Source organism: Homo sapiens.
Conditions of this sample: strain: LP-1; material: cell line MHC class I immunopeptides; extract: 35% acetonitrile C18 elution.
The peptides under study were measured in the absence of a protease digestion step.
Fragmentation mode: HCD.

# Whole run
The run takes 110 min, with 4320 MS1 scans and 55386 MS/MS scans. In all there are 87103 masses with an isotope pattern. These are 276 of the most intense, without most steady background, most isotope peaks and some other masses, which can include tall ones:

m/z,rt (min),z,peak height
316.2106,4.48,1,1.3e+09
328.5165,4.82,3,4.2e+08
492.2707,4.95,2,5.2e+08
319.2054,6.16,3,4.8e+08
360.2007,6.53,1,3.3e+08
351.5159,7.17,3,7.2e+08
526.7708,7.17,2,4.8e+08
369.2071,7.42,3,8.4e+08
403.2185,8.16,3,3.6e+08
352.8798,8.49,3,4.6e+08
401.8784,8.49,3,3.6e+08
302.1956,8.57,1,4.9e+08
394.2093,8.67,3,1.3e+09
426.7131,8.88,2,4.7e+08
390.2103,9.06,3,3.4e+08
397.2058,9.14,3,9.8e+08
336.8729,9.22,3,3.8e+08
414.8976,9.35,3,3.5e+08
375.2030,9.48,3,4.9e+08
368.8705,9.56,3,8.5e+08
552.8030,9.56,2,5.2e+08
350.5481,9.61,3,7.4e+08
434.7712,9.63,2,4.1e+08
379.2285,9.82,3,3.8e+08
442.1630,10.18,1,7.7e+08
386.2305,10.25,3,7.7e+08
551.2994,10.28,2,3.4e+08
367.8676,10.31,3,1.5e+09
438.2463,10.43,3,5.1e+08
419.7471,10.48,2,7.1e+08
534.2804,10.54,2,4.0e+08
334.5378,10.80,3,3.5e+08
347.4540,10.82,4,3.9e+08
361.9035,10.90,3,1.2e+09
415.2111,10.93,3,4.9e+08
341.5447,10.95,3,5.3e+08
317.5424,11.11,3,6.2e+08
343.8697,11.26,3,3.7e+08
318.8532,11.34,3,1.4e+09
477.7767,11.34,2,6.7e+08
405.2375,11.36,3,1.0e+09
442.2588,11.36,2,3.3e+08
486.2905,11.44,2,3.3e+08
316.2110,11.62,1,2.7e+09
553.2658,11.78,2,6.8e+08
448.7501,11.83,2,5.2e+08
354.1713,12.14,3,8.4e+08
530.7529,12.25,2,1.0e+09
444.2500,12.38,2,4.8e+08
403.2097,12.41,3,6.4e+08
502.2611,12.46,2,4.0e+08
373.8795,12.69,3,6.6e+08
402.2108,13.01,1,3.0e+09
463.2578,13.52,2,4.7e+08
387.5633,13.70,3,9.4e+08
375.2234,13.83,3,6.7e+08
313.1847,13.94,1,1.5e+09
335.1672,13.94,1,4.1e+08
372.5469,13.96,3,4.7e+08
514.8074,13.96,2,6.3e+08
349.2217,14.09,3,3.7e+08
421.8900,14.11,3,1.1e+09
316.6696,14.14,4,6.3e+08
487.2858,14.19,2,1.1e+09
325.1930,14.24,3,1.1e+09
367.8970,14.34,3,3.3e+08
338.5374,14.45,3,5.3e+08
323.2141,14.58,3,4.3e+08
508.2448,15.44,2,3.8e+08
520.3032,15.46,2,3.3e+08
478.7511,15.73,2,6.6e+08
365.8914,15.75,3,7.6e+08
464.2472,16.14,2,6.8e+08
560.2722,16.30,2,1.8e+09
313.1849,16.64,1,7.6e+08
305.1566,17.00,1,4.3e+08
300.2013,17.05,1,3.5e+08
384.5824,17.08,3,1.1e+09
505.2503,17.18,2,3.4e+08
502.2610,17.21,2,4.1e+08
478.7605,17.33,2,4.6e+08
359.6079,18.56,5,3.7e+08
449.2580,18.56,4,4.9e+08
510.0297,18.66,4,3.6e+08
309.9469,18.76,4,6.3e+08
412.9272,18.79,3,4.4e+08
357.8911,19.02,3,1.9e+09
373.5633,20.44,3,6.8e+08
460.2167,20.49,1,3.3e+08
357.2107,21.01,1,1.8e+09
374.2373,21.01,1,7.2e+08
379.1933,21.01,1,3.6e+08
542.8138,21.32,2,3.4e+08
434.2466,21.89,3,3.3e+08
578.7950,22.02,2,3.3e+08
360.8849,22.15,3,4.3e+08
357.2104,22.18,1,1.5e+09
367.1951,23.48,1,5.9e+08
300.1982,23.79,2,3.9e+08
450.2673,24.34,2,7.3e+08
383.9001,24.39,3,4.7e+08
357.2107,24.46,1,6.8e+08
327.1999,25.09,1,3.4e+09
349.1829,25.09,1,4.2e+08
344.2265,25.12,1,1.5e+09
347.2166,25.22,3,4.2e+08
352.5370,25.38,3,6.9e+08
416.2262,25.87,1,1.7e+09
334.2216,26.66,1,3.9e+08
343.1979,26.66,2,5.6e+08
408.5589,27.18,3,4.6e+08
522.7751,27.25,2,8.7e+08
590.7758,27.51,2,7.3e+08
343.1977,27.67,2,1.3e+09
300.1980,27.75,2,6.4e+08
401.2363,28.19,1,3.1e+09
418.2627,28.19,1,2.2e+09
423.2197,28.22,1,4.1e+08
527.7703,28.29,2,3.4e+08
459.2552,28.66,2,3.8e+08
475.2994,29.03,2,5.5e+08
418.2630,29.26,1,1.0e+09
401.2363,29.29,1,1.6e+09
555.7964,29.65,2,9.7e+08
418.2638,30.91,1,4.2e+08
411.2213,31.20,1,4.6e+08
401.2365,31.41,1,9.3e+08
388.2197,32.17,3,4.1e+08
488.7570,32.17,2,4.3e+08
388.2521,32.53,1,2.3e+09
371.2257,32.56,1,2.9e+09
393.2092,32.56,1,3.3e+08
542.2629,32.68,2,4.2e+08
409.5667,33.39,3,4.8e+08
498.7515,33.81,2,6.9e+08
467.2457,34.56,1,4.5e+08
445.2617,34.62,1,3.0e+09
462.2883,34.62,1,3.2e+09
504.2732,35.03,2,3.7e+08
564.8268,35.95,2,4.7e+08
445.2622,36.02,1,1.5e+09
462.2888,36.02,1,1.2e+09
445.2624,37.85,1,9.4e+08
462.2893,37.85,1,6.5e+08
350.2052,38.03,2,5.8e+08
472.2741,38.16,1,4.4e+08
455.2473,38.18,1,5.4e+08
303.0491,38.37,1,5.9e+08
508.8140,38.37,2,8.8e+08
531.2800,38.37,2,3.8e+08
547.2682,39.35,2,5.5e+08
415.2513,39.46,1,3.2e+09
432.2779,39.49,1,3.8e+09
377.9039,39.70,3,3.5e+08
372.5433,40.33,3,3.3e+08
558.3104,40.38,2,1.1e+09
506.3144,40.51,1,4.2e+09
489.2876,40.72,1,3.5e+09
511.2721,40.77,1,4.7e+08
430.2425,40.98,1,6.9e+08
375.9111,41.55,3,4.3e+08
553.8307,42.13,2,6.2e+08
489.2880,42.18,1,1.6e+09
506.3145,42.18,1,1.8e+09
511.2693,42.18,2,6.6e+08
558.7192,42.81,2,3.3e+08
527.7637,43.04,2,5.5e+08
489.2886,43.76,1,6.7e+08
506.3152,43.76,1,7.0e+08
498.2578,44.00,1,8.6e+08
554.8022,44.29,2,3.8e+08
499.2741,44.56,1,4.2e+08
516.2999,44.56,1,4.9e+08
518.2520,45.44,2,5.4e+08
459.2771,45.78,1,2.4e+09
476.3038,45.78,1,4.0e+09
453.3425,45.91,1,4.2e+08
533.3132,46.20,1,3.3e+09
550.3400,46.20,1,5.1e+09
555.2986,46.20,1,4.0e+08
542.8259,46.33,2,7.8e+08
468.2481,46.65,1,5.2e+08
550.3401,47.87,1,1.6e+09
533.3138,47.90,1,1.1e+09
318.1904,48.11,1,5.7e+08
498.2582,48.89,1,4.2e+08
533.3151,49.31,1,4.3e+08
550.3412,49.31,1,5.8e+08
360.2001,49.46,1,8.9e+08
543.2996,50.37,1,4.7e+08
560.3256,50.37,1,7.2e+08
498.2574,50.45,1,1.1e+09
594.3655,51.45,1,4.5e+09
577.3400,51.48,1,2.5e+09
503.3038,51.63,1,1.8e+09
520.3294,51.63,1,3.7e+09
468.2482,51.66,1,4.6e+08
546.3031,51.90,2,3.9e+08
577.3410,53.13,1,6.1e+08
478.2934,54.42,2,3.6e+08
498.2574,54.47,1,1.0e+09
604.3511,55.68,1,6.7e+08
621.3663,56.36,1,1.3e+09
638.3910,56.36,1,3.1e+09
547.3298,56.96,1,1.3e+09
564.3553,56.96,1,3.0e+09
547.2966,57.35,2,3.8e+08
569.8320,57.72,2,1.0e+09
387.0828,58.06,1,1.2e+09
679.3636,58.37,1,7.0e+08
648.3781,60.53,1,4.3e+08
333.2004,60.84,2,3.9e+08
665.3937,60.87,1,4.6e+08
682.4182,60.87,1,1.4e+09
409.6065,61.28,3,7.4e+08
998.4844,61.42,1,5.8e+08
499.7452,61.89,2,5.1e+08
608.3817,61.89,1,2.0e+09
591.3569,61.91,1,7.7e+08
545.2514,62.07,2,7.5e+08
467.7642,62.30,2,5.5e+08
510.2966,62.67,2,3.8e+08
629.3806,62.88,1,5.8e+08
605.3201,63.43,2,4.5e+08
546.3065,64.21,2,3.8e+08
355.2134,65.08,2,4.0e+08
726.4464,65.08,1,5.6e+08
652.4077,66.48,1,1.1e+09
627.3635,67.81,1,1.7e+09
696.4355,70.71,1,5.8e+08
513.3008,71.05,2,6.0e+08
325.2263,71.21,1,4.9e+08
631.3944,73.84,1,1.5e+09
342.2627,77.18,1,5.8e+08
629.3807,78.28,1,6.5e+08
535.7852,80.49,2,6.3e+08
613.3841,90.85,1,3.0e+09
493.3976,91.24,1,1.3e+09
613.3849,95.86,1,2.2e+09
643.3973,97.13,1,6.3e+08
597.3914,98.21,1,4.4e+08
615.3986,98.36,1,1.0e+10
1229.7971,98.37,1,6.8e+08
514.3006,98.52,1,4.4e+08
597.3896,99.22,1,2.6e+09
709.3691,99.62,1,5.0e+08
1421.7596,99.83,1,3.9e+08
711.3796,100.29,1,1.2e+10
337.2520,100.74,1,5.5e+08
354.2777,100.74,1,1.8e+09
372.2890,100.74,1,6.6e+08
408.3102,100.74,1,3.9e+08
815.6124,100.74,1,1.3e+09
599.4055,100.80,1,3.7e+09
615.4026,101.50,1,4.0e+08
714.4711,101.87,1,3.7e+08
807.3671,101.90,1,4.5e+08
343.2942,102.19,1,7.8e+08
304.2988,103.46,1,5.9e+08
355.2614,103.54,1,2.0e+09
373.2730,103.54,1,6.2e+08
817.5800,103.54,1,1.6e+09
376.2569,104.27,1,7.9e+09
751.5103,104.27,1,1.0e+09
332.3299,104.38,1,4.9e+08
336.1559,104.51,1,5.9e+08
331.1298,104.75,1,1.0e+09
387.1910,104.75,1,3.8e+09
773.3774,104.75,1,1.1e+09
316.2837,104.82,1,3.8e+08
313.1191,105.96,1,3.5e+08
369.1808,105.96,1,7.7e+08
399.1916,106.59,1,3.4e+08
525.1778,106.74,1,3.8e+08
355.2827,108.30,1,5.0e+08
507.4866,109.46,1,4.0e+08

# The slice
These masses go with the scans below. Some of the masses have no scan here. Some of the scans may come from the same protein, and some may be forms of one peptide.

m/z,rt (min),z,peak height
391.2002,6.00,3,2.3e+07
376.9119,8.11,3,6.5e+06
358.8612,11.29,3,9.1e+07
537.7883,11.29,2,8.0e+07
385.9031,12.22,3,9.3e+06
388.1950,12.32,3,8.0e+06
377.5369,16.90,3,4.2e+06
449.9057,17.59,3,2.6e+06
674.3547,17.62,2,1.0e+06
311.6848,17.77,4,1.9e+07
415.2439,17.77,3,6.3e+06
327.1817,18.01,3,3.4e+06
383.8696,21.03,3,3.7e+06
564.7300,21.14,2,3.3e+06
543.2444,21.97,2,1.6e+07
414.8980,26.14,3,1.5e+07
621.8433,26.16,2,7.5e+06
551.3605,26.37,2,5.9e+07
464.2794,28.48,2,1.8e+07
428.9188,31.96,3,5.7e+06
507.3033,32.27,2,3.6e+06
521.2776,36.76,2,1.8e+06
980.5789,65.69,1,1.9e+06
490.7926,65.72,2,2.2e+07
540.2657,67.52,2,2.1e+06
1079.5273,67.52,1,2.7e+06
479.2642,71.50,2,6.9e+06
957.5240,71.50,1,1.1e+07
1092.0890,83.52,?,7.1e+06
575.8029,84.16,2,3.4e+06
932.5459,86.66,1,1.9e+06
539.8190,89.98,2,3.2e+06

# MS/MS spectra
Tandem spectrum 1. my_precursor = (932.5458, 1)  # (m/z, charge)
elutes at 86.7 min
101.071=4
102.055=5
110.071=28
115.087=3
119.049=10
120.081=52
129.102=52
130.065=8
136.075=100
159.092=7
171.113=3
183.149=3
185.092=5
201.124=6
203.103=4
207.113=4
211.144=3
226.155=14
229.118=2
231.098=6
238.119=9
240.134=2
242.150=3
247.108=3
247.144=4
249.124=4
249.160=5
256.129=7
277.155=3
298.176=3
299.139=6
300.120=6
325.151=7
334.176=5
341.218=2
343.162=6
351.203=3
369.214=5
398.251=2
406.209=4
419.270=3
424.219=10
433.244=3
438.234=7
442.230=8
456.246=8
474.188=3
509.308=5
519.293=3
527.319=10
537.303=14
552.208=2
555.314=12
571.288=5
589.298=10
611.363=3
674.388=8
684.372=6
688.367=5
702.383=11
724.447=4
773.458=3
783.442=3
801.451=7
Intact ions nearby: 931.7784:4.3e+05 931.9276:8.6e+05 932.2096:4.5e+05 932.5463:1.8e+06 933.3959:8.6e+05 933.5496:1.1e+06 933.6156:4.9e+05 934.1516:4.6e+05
Likeliest peptide: LPSASVFVL (very likely, 90%)
Matched peaks: b2 211.144, b3 298.176, b4 369.214, b5 456.246, b6 555.314, b7 702.383, b8 801.451, b4-H2O 351.203, b5-H2O 438.234, b6-H2O 537.303, b7-H2O 684.372, b8-H2O 783.442, a2 183.149, a4 341.218, a6 527.319, a7 674.388, a8 773.458, internal PSA-H2O 238.119, internal PSA 256.129, internal SVF 334.176, internal PSAS 343.162, internal SVFV 433.244, internal PSASV 442.230, internal PSASVF 589.298, imm(F) 120.081

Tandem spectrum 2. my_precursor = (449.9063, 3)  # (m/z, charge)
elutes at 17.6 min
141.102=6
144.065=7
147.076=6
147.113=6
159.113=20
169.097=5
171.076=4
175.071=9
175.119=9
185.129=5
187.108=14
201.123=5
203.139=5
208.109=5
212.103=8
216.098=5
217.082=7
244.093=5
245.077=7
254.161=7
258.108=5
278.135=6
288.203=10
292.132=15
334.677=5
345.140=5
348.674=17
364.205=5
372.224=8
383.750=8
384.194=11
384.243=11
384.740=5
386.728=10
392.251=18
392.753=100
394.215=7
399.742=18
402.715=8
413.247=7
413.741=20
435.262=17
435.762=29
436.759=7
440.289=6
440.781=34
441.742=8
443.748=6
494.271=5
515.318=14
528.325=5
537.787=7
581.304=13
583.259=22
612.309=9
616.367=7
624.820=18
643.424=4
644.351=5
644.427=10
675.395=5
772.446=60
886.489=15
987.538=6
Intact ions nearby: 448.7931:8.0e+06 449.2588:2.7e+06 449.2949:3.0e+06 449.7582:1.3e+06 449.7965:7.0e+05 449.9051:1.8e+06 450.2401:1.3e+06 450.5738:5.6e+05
Likeliest peptide: VSSSTNPFRPQK (near certain, 99%)
Matched peaks: y1 147.113, y3 372.224, y4 528.325, y5 675.395, y6 772.446, y6++ 386.728, y7 886.489, y7++ 443.748, y8 987.538, y8++ 494.271, y9++ 537.787, y10++ 581.304, y11++ 624.820, b2 187.108, b2-H2O 169.097, a2 159.113

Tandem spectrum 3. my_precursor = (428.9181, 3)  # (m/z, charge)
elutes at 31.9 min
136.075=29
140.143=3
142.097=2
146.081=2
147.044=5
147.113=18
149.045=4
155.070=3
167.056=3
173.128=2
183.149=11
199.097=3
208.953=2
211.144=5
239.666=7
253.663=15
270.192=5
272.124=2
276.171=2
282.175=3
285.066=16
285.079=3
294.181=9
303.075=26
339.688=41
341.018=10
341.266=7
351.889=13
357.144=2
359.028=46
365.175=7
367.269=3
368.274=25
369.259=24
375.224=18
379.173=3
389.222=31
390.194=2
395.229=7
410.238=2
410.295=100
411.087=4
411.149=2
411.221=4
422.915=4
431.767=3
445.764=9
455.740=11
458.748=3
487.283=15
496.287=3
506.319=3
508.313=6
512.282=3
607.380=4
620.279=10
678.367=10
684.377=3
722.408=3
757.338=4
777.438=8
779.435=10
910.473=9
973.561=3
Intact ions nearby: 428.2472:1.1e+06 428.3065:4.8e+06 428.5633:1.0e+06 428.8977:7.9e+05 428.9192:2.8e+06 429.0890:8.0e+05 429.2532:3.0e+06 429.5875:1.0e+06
Likeliest peptide: RIVHGDVLTFK (near certain, 99%)
Matched peaks: y1 147.113, y2 294.181, y3 395.229, y4 508.313, y5 607.380, y6 722.408, y7 779.435, y8++ 458.748, b2 270.192, b3 369.259, b4 506.319, b4++ 253.663, b5++ 282.175, b6 678.367, b6++ 339.688, b7 777.438, b7++ 389.222, b8++ 445.764, b9++ 496.287, y2-H2O 276.171, b9-H2O 973.561, b9-H2O++ 487.283, a3 341.266, parent-H2O+++ 422.915, internal GDV 272.124

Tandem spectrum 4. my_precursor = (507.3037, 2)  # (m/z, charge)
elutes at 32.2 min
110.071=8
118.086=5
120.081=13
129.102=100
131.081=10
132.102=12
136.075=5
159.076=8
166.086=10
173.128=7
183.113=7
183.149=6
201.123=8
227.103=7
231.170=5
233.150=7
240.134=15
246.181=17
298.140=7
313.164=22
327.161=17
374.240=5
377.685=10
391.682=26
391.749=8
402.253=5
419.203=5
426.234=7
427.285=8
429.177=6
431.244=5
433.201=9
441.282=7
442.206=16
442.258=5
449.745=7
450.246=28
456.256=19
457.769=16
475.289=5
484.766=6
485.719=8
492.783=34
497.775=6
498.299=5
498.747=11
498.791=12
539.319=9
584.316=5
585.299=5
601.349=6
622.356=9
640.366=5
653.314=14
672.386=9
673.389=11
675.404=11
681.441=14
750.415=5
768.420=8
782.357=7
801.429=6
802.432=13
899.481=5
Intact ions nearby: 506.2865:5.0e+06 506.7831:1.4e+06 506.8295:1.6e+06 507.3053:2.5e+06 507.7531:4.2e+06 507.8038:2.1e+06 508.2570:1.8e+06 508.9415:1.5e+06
Likeliest peptide: [-17.0265]-QVKSLTQKV (near certain, 99%)
Matched peaks: y1 118.086, y2 246.181, y3 374.240, y4 475.289, y6 675.404, y7++ 402.253, b4 426.234, b5 539.319, b6 640.366, b7 768.420, b6-H2O 622.356, b7-H2O 750.415, a2 183.113, parent-H2O++ 498.299, parent-NH3++ 498.791

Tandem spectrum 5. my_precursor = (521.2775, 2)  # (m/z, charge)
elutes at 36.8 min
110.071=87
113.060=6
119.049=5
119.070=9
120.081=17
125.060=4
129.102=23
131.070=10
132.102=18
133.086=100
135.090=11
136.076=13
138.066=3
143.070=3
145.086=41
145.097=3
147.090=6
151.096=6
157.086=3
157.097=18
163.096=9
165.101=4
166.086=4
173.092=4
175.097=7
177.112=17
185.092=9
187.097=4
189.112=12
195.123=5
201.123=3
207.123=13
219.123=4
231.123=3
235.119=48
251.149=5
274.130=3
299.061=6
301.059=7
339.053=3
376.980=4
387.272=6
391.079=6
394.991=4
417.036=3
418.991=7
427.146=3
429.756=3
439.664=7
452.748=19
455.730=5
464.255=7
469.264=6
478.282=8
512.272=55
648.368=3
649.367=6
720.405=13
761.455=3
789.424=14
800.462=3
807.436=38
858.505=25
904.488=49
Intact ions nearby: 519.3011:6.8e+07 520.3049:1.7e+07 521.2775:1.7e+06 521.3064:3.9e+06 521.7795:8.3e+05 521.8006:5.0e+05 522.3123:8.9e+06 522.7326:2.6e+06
Likeliest peptide: HPSAFDRVL (near certain, 99%)
Matched peaks: y1 132.102, y3 387.272, y5 649.367, y6 720.405, y7 807.436, y8 904.488, y8++ 452.748, b2 235.119, b8++ 455.730, y7-H2O 789.424, a2 207.123, parent-H2O++ 512.272, internal PS-CO 157.097, internal PS 185.092, imm(H) 110.071, imm(F) 120.081

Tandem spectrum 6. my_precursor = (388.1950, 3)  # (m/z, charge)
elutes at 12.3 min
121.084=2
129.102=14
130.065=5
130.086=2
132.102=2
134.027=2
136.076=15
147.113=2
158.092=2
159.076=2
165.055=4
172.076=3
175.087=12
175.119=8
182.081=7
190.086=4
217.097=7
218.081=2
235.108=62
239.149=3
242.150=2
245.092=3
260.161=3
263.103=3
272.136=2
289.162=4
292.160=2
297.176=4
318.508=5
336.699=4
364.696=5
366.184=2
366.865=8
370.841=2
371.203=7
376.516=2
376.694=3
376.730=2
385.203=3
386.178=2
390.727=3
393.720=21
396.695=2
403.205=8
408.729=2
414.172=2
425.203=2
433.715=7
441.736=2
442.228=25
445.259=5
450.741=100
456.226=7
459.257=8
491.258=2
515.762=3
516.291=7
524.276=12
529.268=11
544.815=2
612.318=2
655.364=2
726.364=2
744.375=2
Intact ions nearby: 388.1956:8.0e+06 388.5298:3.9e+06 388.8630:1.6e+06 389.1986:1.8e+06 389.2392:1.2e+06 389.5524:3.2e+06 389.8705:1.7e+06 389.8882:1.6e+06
Likeliest peptide: DFNNRLNNR (near certain, 99%)
Matched peaks: y1 175.119, y2 289.162, y3 403.205, y4 516.291, y5++ 336.699, y6++ 393.720, y7++ 450.741, y8++ 524.276, b2 263.103, y1-NH3 158.092, y2-NH3 272.136, y3-NH3 386.178, y5-NH3 655.364, y6-NH3++ 385.203, y7-NH3++ 442.228, y8-NH3++ 515.762, b2-H2O 245.092, a2 235.108

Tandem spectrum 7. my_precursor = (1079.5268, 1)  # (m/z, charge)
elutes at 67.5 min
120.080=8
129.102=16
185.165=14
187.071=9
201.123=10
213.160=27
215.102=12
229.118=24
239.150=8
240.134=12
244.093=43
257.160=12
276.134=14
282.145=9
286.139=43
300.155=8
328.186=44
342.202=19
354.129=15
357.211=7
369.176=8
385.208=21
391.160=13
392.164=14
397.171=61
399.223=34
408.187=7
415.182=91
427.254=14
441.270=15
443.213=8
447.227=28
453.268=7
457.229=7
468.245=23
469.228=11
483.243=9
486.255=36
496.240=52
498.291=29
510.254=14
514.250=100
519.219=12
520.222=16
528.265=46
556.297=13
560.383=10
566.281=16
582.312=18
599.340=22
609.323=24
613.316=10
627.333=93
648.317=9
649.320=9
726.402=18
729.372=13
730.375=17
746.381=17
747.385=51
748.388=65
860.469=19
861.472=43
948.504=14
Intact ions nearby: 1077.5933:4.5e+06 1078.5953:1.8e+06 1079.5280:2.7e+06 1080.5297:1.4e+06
Likeliest peptide: EVADVLVDGY (near certain, 99%)
Matched peaks: y3 354.129, y5 566.281, b2 229.118, b3 300.155, b4 415.182, b5 514.250, b6 627.333, b7 726.402, b5-H2O 496.240, b6-H2O 609.323, a2 201.123, a5 486.255, a6 599.340, internal VAD 286.139, internal DVL 328.186, internal VADV 385.208, internal ADVL 399.223, internal DVLV 427.254

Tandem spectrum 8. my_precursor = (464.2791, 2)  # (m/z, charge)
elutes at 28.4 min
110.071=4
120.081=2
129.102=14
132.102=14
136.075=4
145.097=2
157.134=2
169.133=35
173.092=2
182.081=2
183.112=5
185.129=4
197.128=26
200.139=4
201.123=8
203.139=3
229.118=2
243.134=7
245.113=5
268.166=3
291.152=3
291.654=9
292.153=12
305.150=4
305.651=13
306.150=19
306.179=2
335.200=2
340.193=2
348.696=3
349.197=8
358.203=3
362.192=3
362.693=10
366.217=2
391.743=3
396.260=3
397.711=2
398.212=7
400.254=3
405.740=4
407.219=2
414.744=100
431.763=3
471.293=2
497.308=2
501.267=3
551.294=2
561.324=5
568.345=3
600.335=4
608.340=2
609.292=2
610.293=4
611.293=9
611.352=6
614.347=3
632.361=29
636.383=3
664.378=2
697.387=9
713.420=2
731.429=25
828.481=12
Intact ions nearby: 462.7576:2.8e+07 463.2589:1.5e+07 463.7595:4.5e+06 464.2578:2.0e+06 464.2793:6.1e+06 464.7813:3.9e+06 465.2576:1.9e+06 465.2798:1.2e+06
Likeliest peptide: VPVAKTAEL (near certain, 99%)
Matched peaks: y1 132.102, y5 561.324, y6 632.361, y7 731.429, y7++ 366.217, y8 828.481, y8++ 414.744, b2 197.128, y2-H2O 243.134, y6-H2O 614.347, y7-H2O 713.420, y8-H2O++ 405.740, a2 169.133, internal TA-CO 145.097, internal TA 173.092, internal AK 200.139, internal PVA 268.166, internal PVAK 396.260, internal VAKT 400.254, internal PVAKT 497.308, internal PVAKTA 568.345

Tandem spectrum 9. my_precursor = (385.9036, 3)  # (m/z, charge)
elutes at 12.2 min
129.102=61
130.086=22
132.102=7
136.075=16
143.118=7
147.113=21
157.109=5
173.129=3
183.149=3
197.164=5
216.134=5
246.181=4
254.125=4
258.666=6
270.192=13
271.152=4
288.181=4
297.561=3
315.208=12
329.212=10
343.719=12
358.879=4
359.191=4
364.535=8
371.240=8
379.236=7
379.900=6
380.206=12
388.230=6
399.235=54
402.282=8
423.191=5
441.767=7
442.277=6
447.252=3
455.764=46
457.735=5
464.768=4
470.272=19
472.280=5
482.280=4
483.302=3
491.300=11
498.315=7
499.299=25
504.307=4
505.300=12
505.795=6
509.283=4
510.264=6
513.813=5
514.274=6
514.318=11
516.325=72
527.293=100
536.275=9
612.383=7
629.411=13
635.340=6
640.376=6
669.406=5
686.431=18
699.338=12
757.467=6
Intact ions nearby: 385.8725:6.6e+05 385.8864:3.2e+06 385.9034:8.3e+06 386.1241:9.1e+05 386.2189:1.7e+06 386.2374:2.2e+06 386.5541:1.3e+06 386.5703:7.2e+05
Likeliest peptide: RLEAGLNRVK (near certain, 99%)
Matched peaks: y1 147.113, y2 246.181, y3 402.282, y4 516.325, y4++ 258.666, y5 629.411, y5++ 315.208, y6 686.431, y6++ 343.719, y7 757.467, y7++ 379.236, b2 270.192, b3 399.235, b4 470.272, b5 527.293, b6 640.376, b8++ 455.764, b9++ 505.300, y1-H2O 129.102, y1-NH3 130.086, y4-H2O 498.315, y4-NH3 499.299, y5-NH3 612.383, y6-NH3 669.406, y9-H2O++ 491.300, b5-H2O 509.283, b5-NH3 510.264, b8-NH3++ 447.252, a3 371.240, a4 442.277, parent-H2O+++ 379.900, internal NR 271.152, internal LNRV 483.302

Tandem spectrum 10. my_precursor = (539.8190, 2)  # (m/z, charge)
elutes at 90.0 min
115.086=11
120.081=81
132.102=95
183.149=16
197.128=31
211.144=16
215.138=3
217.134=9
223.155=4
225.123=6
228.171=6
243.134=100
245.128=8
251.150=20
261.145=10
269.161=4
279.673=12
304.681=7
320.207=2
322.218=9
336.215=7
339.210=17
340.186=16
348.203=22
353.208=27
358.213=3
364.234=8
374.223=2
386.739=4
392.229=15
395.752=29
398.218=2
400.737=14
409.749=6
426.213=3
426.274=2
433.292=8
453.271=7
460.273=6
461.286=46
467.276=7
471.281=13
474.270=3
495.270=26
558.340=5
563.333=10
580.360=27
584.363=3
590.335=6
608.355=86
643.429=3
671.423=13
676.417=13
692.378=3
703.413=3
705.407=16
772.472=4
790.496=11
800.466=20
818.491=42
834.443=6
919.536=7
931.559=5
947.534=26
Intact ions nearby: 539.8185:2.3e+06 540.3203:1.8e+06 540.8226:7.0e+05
Likeliest peptide: FPLHLPLEL (near certain, 99%)
Matched peaks: y1 132.102, y2 261.145, y4 471.281, y5 584.363, y8 931.559, b2 245.128, b3 358.213, b4 495.270, b5 608.355, b5++ 304.681, b6 705.407, b6++ 353.208, b7 818.491, b7++ 409.749, b8 947.534, b8++ 474.270, y2-H2O 243.134, y4-H2O 453.271, y6-H2O 703.413, a2 217.134, a4 467.276, a5 580.360, a7 790.496, a8 919.536, internal PL-CO 183.149, internal PL 211.144, internal LH-CO 223.155, internal LH 251.150, internal PLE 340.186, internal PLH 348.203, internal LHL 364.234, internal PLHL 461.286, internal PLHLP 558.340, internal PLHLPL 671.423, imm(F) 120.081

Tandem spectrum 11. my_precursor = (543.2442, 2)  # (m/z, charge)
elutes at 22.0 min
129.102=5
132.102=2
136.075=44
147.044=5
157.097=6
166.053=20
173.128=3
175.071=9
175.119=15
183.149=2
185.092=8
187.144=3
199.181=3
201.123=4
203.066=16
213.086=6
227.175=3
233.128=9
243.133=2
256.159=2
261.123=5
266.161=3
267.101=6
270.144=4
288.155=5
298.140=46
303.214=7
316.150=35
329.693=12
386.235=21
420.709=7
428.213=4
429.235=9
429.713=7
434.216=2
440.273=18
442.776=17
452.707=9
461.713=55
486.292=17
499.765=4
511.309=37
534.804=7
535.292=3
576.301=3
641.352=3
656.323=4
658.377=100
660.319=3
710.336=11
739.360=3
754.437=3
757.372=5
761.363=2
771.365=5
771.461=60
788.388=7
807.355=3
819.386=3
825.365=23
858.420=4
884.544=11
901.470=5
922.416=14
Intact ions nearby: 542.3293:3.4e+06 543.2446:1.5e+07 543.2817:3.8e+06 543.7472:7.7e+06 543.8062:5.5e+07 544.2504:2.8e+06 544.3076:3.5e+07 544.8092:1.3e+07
Likeliest peptide: YPDSKDLTM[+15.9949] (near certain, 99%)
Matched peaks: y1 166.053, y2 267.101, y6 710.336, y7 825.365, y8 922.416, y8++ 461.713, b2 261.123, b7 819.386, y7-CH4SO 761.363, y7-H2O 807.355, y8-CH4SO 858.420, y8-CH4SO++ 429.713, y8-H2O++ 452.707, a2 233.128, internal PDSK 428.213, internal PDSKDL 656.323, imm(Y) 136.075

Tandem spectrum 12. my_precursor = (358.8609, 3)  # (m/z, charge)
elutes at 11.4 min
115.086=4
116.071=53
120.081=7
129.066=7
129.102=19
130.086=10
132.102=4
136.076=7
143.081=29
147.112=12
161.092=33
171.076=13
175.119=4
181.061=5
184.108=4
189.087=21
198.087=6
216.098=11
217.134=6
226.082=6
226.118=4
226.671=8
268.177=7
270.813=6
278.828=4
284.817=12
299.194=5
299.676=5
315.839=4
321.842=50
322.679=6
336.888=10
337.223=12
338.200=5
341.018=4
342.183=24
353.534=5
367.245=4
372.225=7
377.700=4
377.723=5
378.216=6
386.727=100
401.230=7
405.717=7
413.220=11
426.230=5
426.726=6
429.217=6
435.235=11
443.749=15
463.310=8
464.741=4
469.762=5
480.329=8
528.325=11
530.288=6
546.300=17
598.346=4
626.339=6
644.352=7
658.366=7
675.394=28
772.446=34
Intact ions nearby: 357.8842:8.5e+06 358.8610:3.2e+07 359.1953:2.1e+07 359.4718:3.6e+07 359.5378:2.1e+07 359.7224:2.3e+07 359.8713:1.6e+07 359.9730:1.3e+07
Against scan 2, the neutral mass is about 273.14 Da lighter. The peaks in common include that scan's y1, y3, y4, y5, y6, y6++ and y7++.
Likeliest peptide: STNPFRPQK (near certain, 99%)
Matched peaks: y1 147.112, y3 372.225, y4 528.325, y5 675.394, y5++ 338.200, y6 772.446, y6++ 386.727, y7++ 443.749, b2 189.087, b8++ 464.741, y1-H2O 129.102, y1-NH3 130.086, y5-NH3 658.366, y6-NH3++ 378.216, y7-NH3++ 435.235, b2-H2O 171.076, a2 161.092, internal TN-H2O 198.087, internal TN 216.098, internal PQ 226.118, internal PFR 401.230, internal PFRPQ 626.339, imm(F) 120.081

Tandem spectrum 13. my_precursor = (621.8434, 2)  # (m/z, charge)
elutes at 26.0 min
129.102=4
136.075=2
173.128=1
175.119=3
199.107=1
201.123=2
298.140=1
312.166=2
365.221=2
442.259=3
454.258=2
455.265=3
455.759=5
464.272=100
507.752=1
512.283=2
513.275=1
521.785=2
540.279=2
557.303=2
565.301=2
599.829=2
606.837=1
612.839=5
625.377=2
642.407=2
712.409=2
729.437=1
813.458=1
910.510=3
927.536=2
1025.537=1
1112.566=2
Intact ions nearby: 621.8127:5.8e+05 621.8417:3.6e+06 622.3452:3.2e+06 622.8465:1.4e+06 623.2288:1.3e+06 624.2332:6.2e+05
Likeliest peptide: ISDPTSPLRTR (near certain, 99%)
Matched peaks: y1 175.119, y5 642.407, y6 729.437, y6++ 365.221, y8 927.536, y8++ 464.272, y9++ 521.785, y10++ 565.301, b2 201.123, y5-NH3 625.377, y6-NH3 712.409, y7-NH3 813.458, y8-NH3 910.510, y8-H2O++ 455.265, y8-NH3++ 455.759, y9-NH3 1025.537, y9-NH3++ 513.275, y10-NH3 1112.566, b3-H2O 298.140, a2 173.128, parent-H2O++ 612.839, internal PT 199.107

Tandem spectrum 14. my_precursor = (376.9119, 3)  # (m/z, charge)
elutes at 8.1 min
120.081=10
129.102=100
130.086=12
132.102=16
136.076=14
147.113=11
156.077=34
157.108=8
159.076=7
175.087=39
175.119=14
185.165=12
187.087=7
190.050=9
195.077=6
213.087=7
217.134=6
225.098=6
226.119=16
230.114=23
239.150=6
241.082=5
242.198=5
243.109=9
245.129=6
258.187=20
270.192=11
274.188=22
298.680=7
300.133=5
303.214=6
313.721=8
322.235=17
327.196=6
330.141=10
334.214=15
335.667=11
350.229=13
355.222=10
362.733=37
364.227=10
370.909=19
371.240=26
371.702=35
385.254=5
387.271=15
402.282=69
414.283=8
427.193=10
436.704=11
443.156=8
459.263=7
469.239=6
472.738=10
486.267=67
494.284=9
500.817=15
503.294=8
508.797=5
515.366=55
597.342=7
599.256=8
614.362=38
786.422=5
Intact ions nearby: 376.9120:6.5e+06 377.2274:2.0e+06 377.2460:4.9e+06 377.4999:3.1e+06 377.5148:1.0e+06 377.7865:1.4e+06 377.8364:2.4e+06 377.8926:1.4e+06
Likeliest peptide: RLTDKIVRK (near certain, 99%)
Matched peaks: y1 147.113, y2 303.214, y3 402.282, y4 515.366, y4++ 258.187, y5++ 322.235, b2 270.192, b3 371.240, b4 486.267, b5 614.362, b6++ 364.227, y1-H2O 129.102, y1-NH3 130.086, y3-NH3 385.254, y5-NH3++ 313.721, b4-NH3 469.239, b5-H2O++ 298.680, b6-H2O++ 355.222, a2 242.198, parent-H2O+++ 370.909

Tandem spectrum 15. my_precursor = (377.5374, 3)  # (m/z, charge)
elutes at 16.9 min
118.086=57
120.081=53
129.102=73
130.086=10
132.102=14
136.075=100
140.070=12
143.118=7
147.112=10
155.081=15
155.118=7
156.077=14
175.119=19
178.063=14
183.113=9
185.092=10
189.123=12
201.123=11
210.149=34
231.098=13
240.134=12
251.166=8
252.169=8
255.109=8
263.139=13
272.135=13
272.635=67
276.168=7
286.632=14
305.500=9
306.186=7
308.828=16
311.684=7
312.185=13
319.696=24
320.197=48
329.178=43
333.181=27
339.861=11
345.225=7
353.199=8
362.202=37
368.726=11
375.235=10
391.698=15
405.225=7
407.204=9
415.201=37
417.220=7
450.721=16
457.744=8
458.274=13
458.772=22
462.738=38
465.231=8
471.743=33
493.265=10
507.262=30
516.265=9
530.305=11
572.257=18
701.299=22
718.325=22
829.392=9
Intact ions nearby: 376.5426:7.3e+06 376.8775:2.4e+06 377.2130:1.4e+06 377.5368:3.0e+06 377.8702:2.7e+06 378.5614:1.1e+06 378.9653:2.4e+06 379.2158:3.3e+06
Likeliest peptide: DRYHEKLAV (very likely, 95%)
Matched peaks: y1 118.086, y2 189.123, b2 272.135, b4 572.257, b4++ 286.632, b5 701.299, b6 829.392, b6++ 415.201, b7++ 471.743, b8++ 507.262, b2-NH3 255.109, b7-H2O++ 462.738, a3 407.204, imm(Y) 136.075

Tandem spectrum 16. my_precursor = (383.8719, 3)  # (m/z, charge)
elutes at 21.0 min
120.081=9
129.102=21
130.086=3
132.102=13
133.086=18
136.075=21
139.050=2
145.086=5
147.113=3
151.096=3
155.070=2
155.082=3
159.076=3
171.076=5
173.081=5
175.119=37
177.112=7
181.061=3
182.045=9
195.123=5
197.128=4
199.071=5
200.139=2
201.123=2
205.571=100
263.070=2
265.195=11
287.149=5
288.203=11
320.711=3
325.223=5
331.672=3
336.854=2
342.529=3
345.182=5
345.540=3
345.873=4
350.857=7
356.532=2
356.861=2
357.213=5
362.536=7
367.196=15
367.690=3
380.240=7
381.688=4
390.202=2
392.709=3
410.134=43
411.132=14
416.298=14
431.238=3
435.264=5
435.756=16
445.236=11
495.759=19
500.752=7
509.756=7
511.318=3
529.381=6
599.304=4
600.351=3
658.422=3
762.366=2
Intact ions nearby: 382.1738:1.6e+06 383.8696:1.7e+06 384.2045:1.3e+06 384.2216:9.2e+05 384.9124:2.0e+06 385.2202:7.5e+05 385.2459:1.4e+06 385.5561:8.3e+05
Likeliest peptide: DM[+15.9949]QTEIKLR (very likely, 90%)
Matched peaks: y1 175.119, y2 288.203, y3 416.298, y4 529.381, y4++ 265.195, y5 658.422, y6++ 380.240, b2 263.070, y3-NH3++ 200.139, y5-H2O++ 320.711, y7-H2O++ 435.264, y7-NH3++ 435.756, b2-CH4SO 199.071, parent-CH4SO+++ 362.536

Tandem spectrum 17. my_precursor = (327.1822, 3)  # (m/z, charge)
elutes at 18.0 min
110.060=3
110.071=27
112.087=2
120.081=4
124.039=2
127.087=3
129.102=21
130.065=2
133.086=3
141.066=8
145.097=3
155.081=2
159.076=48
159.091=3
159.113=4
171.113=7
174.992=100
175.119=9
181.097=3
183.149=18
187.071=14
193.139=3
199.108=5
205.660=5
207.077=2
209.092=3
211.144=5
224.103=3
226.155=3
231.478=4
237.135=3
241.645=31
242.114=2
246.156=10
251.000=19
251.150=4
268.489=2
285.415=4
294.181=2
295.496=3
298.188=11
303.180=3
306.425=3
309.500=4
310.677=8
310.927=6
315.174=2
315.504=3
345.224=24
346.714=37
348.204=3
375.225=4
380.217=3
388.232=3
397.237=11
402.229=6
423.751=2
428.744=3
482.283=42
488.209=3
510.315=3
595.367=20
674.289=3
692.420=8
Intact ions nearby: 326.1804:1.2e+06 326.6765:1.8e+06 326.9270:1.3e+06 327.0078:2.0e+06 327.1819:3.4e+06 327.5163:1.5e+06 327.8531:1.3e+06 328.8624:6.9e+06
Likeliest peptide: DATPLHVAR (near certain, 99%)
Matched peaks: y1 175.119, y2 246.156, y3 345.224, y4 482.283, y4++ 241.645, y5 595.367, y5++ 298.188, y6 692.420, y6++ 346.714, y6+++ 231.478, y7++ 397.237, b2 187.071, y7-H2O++ 388.232, y8-H2O++ 423.751, a2 159.076, internal VA 171.113, internal TP-H2O 181.097, internal PL-CO 183.149, internal TP 199.108, internal PL 211.144, internal HV 237.135, internal LH 251.150, internal PLH 348.204, imm(H) 110.071, imm(R-NH3) 112.087

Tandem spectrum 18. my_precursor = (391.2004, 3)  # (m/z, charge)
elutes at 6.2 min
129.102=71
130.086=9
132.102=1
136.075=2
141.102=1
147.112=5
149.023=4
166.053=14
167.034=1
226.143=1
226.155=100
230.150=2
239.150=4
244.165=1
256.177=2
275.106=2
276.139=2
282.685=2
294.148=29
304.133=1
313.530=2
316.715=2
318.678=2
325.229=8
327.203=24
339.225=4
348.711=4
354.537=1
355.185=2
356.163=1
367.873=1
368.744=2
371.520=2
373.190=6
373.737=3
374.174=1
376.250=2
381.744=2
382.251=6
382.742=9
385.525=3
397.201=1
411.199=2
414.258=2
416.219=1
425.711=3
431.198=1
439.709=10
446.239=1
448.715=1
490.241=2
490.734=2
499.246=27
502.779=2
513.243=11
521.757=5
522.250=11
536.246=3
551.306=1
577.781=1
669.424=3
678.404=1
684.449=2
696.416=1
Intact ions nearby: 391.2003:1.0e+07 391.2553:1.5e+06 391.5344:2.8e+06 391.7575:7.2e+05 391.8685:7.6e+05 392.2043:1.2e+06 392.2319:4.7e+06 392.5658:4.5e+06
Likeliest peptide: RTYDREGFK (near certain, 99%)
Matched peaks: y1 147.112, y5++ 318.678, b4 536.246, b6++ 411.199, b7++ 439.709, b8++ 513.243, y1-H2O 129.102, y1-NH3 130.086, y7-H2O++ 448.715, b7-NH3++ 431.198, parent-NH3+++ 385.525, imm(Y) 136.075

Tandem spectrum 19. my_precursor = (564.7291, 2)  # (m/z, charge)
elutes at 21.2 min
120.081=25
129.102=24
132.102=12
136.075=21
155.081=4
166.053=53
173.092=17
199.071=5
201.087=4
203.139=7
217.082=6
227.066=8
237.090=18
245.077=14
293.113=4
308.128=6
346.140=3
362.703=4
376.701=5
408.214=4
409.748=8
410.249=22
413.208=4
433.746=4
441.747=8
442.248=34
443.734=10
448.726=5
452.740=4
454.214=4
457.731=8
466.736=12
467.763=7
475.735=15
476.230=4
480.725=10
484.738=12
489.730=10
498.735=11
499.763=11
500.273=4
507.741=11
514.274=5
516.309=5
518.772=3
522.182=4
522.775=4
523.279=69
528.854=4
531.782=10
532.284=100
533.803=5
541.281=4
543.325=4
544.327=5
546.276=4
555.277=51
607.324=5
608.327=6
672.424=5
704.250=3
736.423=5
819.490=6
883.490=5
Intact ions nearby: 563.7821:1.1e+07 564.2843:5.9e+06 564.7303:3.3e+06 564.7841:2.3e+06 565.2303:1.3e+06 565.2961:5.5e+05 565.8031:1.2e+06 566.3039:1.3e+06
Likeliest peptide: EAYENDVAAM[+15.9949] (very likely, 90%)
Matched peaks: y1 166.053, y2 237.090, y3 308.128, b2 201.087, b3-H2O 346.140, b6-H2O 704.250, a2 173.092, imm(Y) 136.075

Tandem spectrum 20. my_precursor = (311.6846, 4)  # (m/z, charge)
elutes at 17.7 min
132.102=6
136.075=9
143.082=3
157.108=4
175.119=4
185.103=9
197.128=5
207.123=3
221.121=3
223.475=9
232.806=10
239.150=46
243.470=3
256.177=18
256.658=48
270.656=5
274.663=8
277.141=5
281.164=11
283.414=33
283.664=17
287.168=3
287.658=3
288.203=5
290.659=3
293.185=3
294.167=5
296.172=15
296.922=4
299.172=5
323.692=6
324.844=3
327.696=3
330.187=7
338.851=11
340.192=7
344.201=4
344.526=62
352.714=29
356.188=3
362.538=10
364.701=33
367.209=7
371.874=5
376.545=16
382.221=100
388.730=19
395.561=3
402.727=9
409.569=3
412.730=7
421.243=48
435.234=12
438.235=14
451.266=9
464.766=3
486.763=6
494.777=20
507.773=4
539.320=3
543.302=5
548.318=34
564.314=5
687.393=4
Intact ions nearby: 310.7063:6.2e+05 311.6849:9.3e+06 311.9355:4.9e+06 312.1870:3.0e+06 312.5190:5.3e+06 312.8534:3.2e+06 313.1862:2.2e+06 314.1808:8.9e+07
Likeliest peptide: VRFHRPYRL (near certain, 99%)
Matched peaks: y1 132.102, y2 288.203, y3 451.266, y4 548.318, y4++ 274.663, y5++ 352.714, y6++ 421.243, y6+++ 281.164, y7++ 494.777, y7+++ 330.187, y8+++ 382.221, b2 256.177, b4++ 270.656, b5+++ 232.806, y5-NH3 687.393, y5-NH3++ 344.201, y6-NH3++ 412.730, y8-NH3++ 564.314, b2-NH3 239.150, b5-NH3++ 340.192, internal HR 294.167, imm(Y) 136.075

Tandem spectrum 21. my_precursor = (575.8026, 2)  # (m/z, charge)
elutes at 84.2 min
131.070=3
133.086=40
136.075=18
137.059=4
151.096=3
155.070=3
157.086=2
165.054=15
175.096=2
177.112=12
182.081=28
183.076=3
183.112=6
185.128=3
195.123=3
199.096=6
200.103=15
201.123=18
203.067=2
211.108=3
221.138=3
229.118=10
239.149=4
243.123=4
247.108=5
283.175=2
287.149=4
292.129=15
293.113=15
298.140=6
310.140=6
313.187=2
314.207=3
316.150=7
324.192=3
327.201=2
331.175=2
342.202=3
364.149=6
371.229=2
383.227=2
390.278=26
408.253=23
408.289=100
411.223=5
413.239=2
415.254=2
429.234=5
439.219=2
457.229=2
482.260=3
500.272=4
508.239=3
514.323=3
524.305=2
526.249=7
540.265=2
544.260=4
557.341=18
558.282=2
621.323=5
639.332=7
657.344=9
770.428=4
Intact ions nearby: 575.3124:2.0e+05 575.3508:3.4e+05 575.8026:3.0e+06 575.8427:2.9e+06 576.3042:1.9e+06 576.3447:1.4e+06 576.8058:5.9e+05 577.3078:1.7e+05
Likeliest peptide: EVLDSLLAQY (near certain, 99%)
Matched peaks: y1 182.081, y2 310.140, b2 229.118, b3 342.202, b4 457.229, b5 544.260, b6 657.344, b7 770.428, y2-H2O 292.129, y2-NH3 293.113, y3-NH3 364.149, b2-H2O 211.108, b3-H2O 324.192, b4-H2O 439.219, b5-H2O 526.249, b6-H2O 639.332, a2 201.123, a3 314.207, a4 429.234, internal LDS-H2O 298.140, internal LAQ 313.187, internal LDS 316.150, imm(Y) 136.075

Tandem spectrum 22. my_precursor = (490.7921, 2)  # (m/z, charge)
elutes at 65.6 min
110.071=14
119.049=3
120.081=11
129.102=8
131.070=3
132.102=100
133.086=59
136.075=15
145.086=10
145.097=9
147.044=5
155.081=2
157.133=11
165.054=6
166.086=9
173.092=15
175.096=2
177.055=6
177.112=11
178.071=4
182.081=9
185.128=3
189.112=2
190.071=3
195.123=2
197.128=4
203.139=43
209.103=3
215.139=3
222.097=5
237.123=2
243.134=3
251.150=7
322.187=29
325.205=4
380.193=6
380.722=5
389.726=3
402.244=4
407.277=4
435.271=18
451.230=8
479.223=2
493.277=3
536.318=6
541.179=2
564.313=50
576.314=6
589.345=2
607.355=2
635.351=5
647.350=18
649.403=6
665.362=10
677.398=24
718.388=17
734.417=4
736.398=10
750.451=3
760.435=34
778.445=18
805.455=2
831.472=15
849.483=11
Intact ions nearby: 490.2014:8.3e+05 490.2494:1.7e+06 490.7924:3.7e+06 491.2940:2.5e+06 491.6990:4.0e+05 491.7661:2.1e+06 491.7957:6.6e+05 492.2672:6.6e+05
Likeliest peptide: IAHLEITAL (near certain, 99%)
Matched peaks: y1 132.102, y2 203.139, b2 185.128, b3 322.187, b4 435.271, b5 564.313, b6 677.398, b7 778.445, b7++ 389.726, b8 849.483, b7-H2O 760.435, b7-H2O++ 380.722, b8-H2O 831.472, a2 157.133, a4 407.277, a5 536.318, a6 649.403, a7 750.451, internal TA-CO 145.097, internal TA-H2O 155.081, internal TA 173.092, internal IT-H2O 197.128, internal AH 209.103, internal IT 215.139, internal LE 243.134, internal HL 251.150, internal HLE 380.193, internal AHLE 451.230, internal HLEI 493.277, imm(H) 110.071

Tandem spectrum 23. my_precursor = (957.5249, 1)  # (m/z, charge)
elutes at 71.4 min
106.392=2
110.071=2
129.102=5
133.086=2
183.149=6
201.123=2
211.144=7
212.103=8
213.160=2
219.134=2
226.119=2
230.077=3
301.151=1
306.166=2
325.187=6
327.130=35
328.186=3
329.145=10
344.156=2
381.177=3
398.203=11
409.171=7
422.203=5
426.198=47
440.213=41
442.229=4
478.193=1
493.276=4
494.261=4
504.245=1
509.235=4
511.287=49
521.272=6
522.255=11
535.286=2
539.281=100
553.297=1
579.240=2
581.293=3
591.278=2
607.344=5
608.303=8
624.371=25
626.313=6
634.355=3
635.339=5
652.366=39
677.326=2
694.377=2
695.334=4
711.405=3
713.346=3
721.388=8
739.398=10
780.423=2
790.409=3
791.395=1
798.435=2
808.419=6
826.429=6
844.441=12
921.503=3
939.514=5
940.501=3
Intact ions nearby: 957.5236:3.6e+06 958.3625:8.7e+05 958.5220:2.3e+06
Likeliest peptide: LPNDVISSL (near certain, 99%)
Matched peaks: y2 219.134, y3 306.166, y8 844.441, b2 211.144, b3 325.187, b4 440.213, b5 539.281, b6 652.366, b7 739.398, b8 826.429, y2-H2O 201.123, b4-H2O 422.203, b5-H2O 521.272, b5-NH3 522.255, b6-H2O 634.355, b6-NH3 635.339, b7-H2O 721.388, b8-H2O 808.419, a2 183.149, a5 511.287, a6 624.371, a7 711.405, a8 798.435, parent-H2O 939.514, parent-NH3 940.501, internal PN 212.103, internal VI 213.160, internal ND 230.077, internal PND 327.130, internal DVI 328.186, internal NDV 329.145, internal PNDV 426.198, internal NDVI 442.229, internal PNDVIS 626.313

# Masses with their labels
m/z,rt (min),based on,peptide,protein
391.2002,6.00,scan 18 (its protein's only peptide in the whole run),RTYDREGFK,NUDT4 (or a close relative) (rests on one peptide)
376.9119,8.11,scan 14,RLTDKIVRK,TFB1M
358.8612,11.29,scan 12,STNPFRPQK,GNG5 (or a close relative)
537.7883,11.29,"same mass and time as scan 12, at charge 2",STNPFRPQK,GNG5 (or a close relative)
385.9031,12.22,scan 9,RLEAGLNRVK,GNG5
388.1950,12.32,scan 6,DFNNRLNNR,CLPB
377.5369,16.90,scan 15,DRYHEKLAV,TTC14
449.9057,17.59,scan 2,VSSSTNPFRPQK,GNG5 (or a close relative)
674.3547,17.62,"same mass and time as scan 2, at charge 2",VSSSTNPFRPQK,GNG5 (or a close relative)
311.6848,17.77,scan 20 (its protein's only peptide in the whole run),VRFHRPYRL,ZNF574 (rests on one peptide)
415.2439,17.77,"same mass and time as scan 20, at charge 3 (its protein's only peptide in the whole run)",VRFHRPYRL,ZNF574 (rests on one peptide)
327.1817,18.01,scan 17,DATPLHVAR,R3HCC1L
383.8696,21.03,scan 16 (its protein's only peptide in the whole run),DM[+15.9949]QTEIKLR,SEC22A (rests on one peptide)
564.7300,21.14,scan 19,EAYENDVAAM[+15.9949],IGF2BP1
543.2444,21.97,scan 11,YPDSKDLTM[+15.9949],DYRK4
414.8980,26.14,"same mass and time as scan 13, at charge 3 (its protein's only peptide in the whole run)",ISDPTSPLRTR,JCHAIN (rests on one peptide)
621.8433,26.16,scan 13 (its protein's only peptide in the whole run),ISDPTSPLRTR,JCHAIN (rests on one peptide)
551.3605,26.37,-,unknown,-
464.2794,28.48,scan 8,VPVAKTAEL,NUP153
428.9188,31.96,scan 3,RIVHGDVLTFK,TFB1M
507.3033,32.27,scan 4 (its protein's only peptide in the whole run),[-17.0265]-QVKSLTQKV,NGDN (rests on one peptide)
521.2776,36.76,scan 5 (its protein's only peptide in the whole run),HPSAFDRVL,BCL11A (rests on one peptide)
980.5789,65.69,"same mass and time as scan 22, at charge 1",IAHLEITAL,TTC14
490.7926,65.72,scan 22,IAHLEITAL,TTC14
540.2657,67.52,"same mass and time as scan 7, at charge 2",EVADVLVDGY,CLPB
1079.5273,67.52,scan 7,EVADVLVDGY,CLPB
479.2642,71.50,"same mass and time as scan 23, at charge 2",LPNDVISSL,DENND1A
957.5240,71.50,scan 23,LPNDVISSL,DENND1A
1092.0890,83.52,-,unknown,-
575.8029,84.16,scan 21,EVLDSLLAQY,IGF2BP1
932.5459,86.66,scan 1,LPSASVFVL,NUP153
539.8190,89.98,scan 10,FPLHLPLEL,MADD

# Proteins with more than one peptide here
- Scans 1 and 8: 2 peptides of Nuclear pore complex protein Nup153 (NUP153, P49790). These scans cover residues 551-559 and 1092-1100 of its 1475 residues.
- Scans 2, 9 and 12: 3 peptides of Guanine nucleotide-binding protein G(I)/G(S)/G(O) subunit gamma-5 (GNG5, P63218). These scans cover residues 18-27 and 52-63 of its 68 residues. 2 of the peptides could also come from a close relative.
- Scans 3 and 14: 2 peptides of Dimethyladenosine transferase 1, mitochondrial (TFB1M, Q8WVM0). These scans cover residues 42-50 and 106-116 of its 346 residues.
- Scans 6 and 7: 2 peptides of Mitochondrial disaggregase (CLPB, Q9H078). These scans cover residues 253-261 and 604-613 of its 707 residues.
- Scans 15 and 22: 2 peptides of Tetratricopeptide repeat protein 14 (TTC14, Q96N46). These scans cover residues 156-164 and 197-205 of its 770 residues.
- Scans 19 and 21: 2 peptides of Insulin-like growth factor 2 mRNA-binding protein 1 (IGF2BP1, Q9NZI8). These scans cover residues 95-104 and 349-358 of its 577 residues.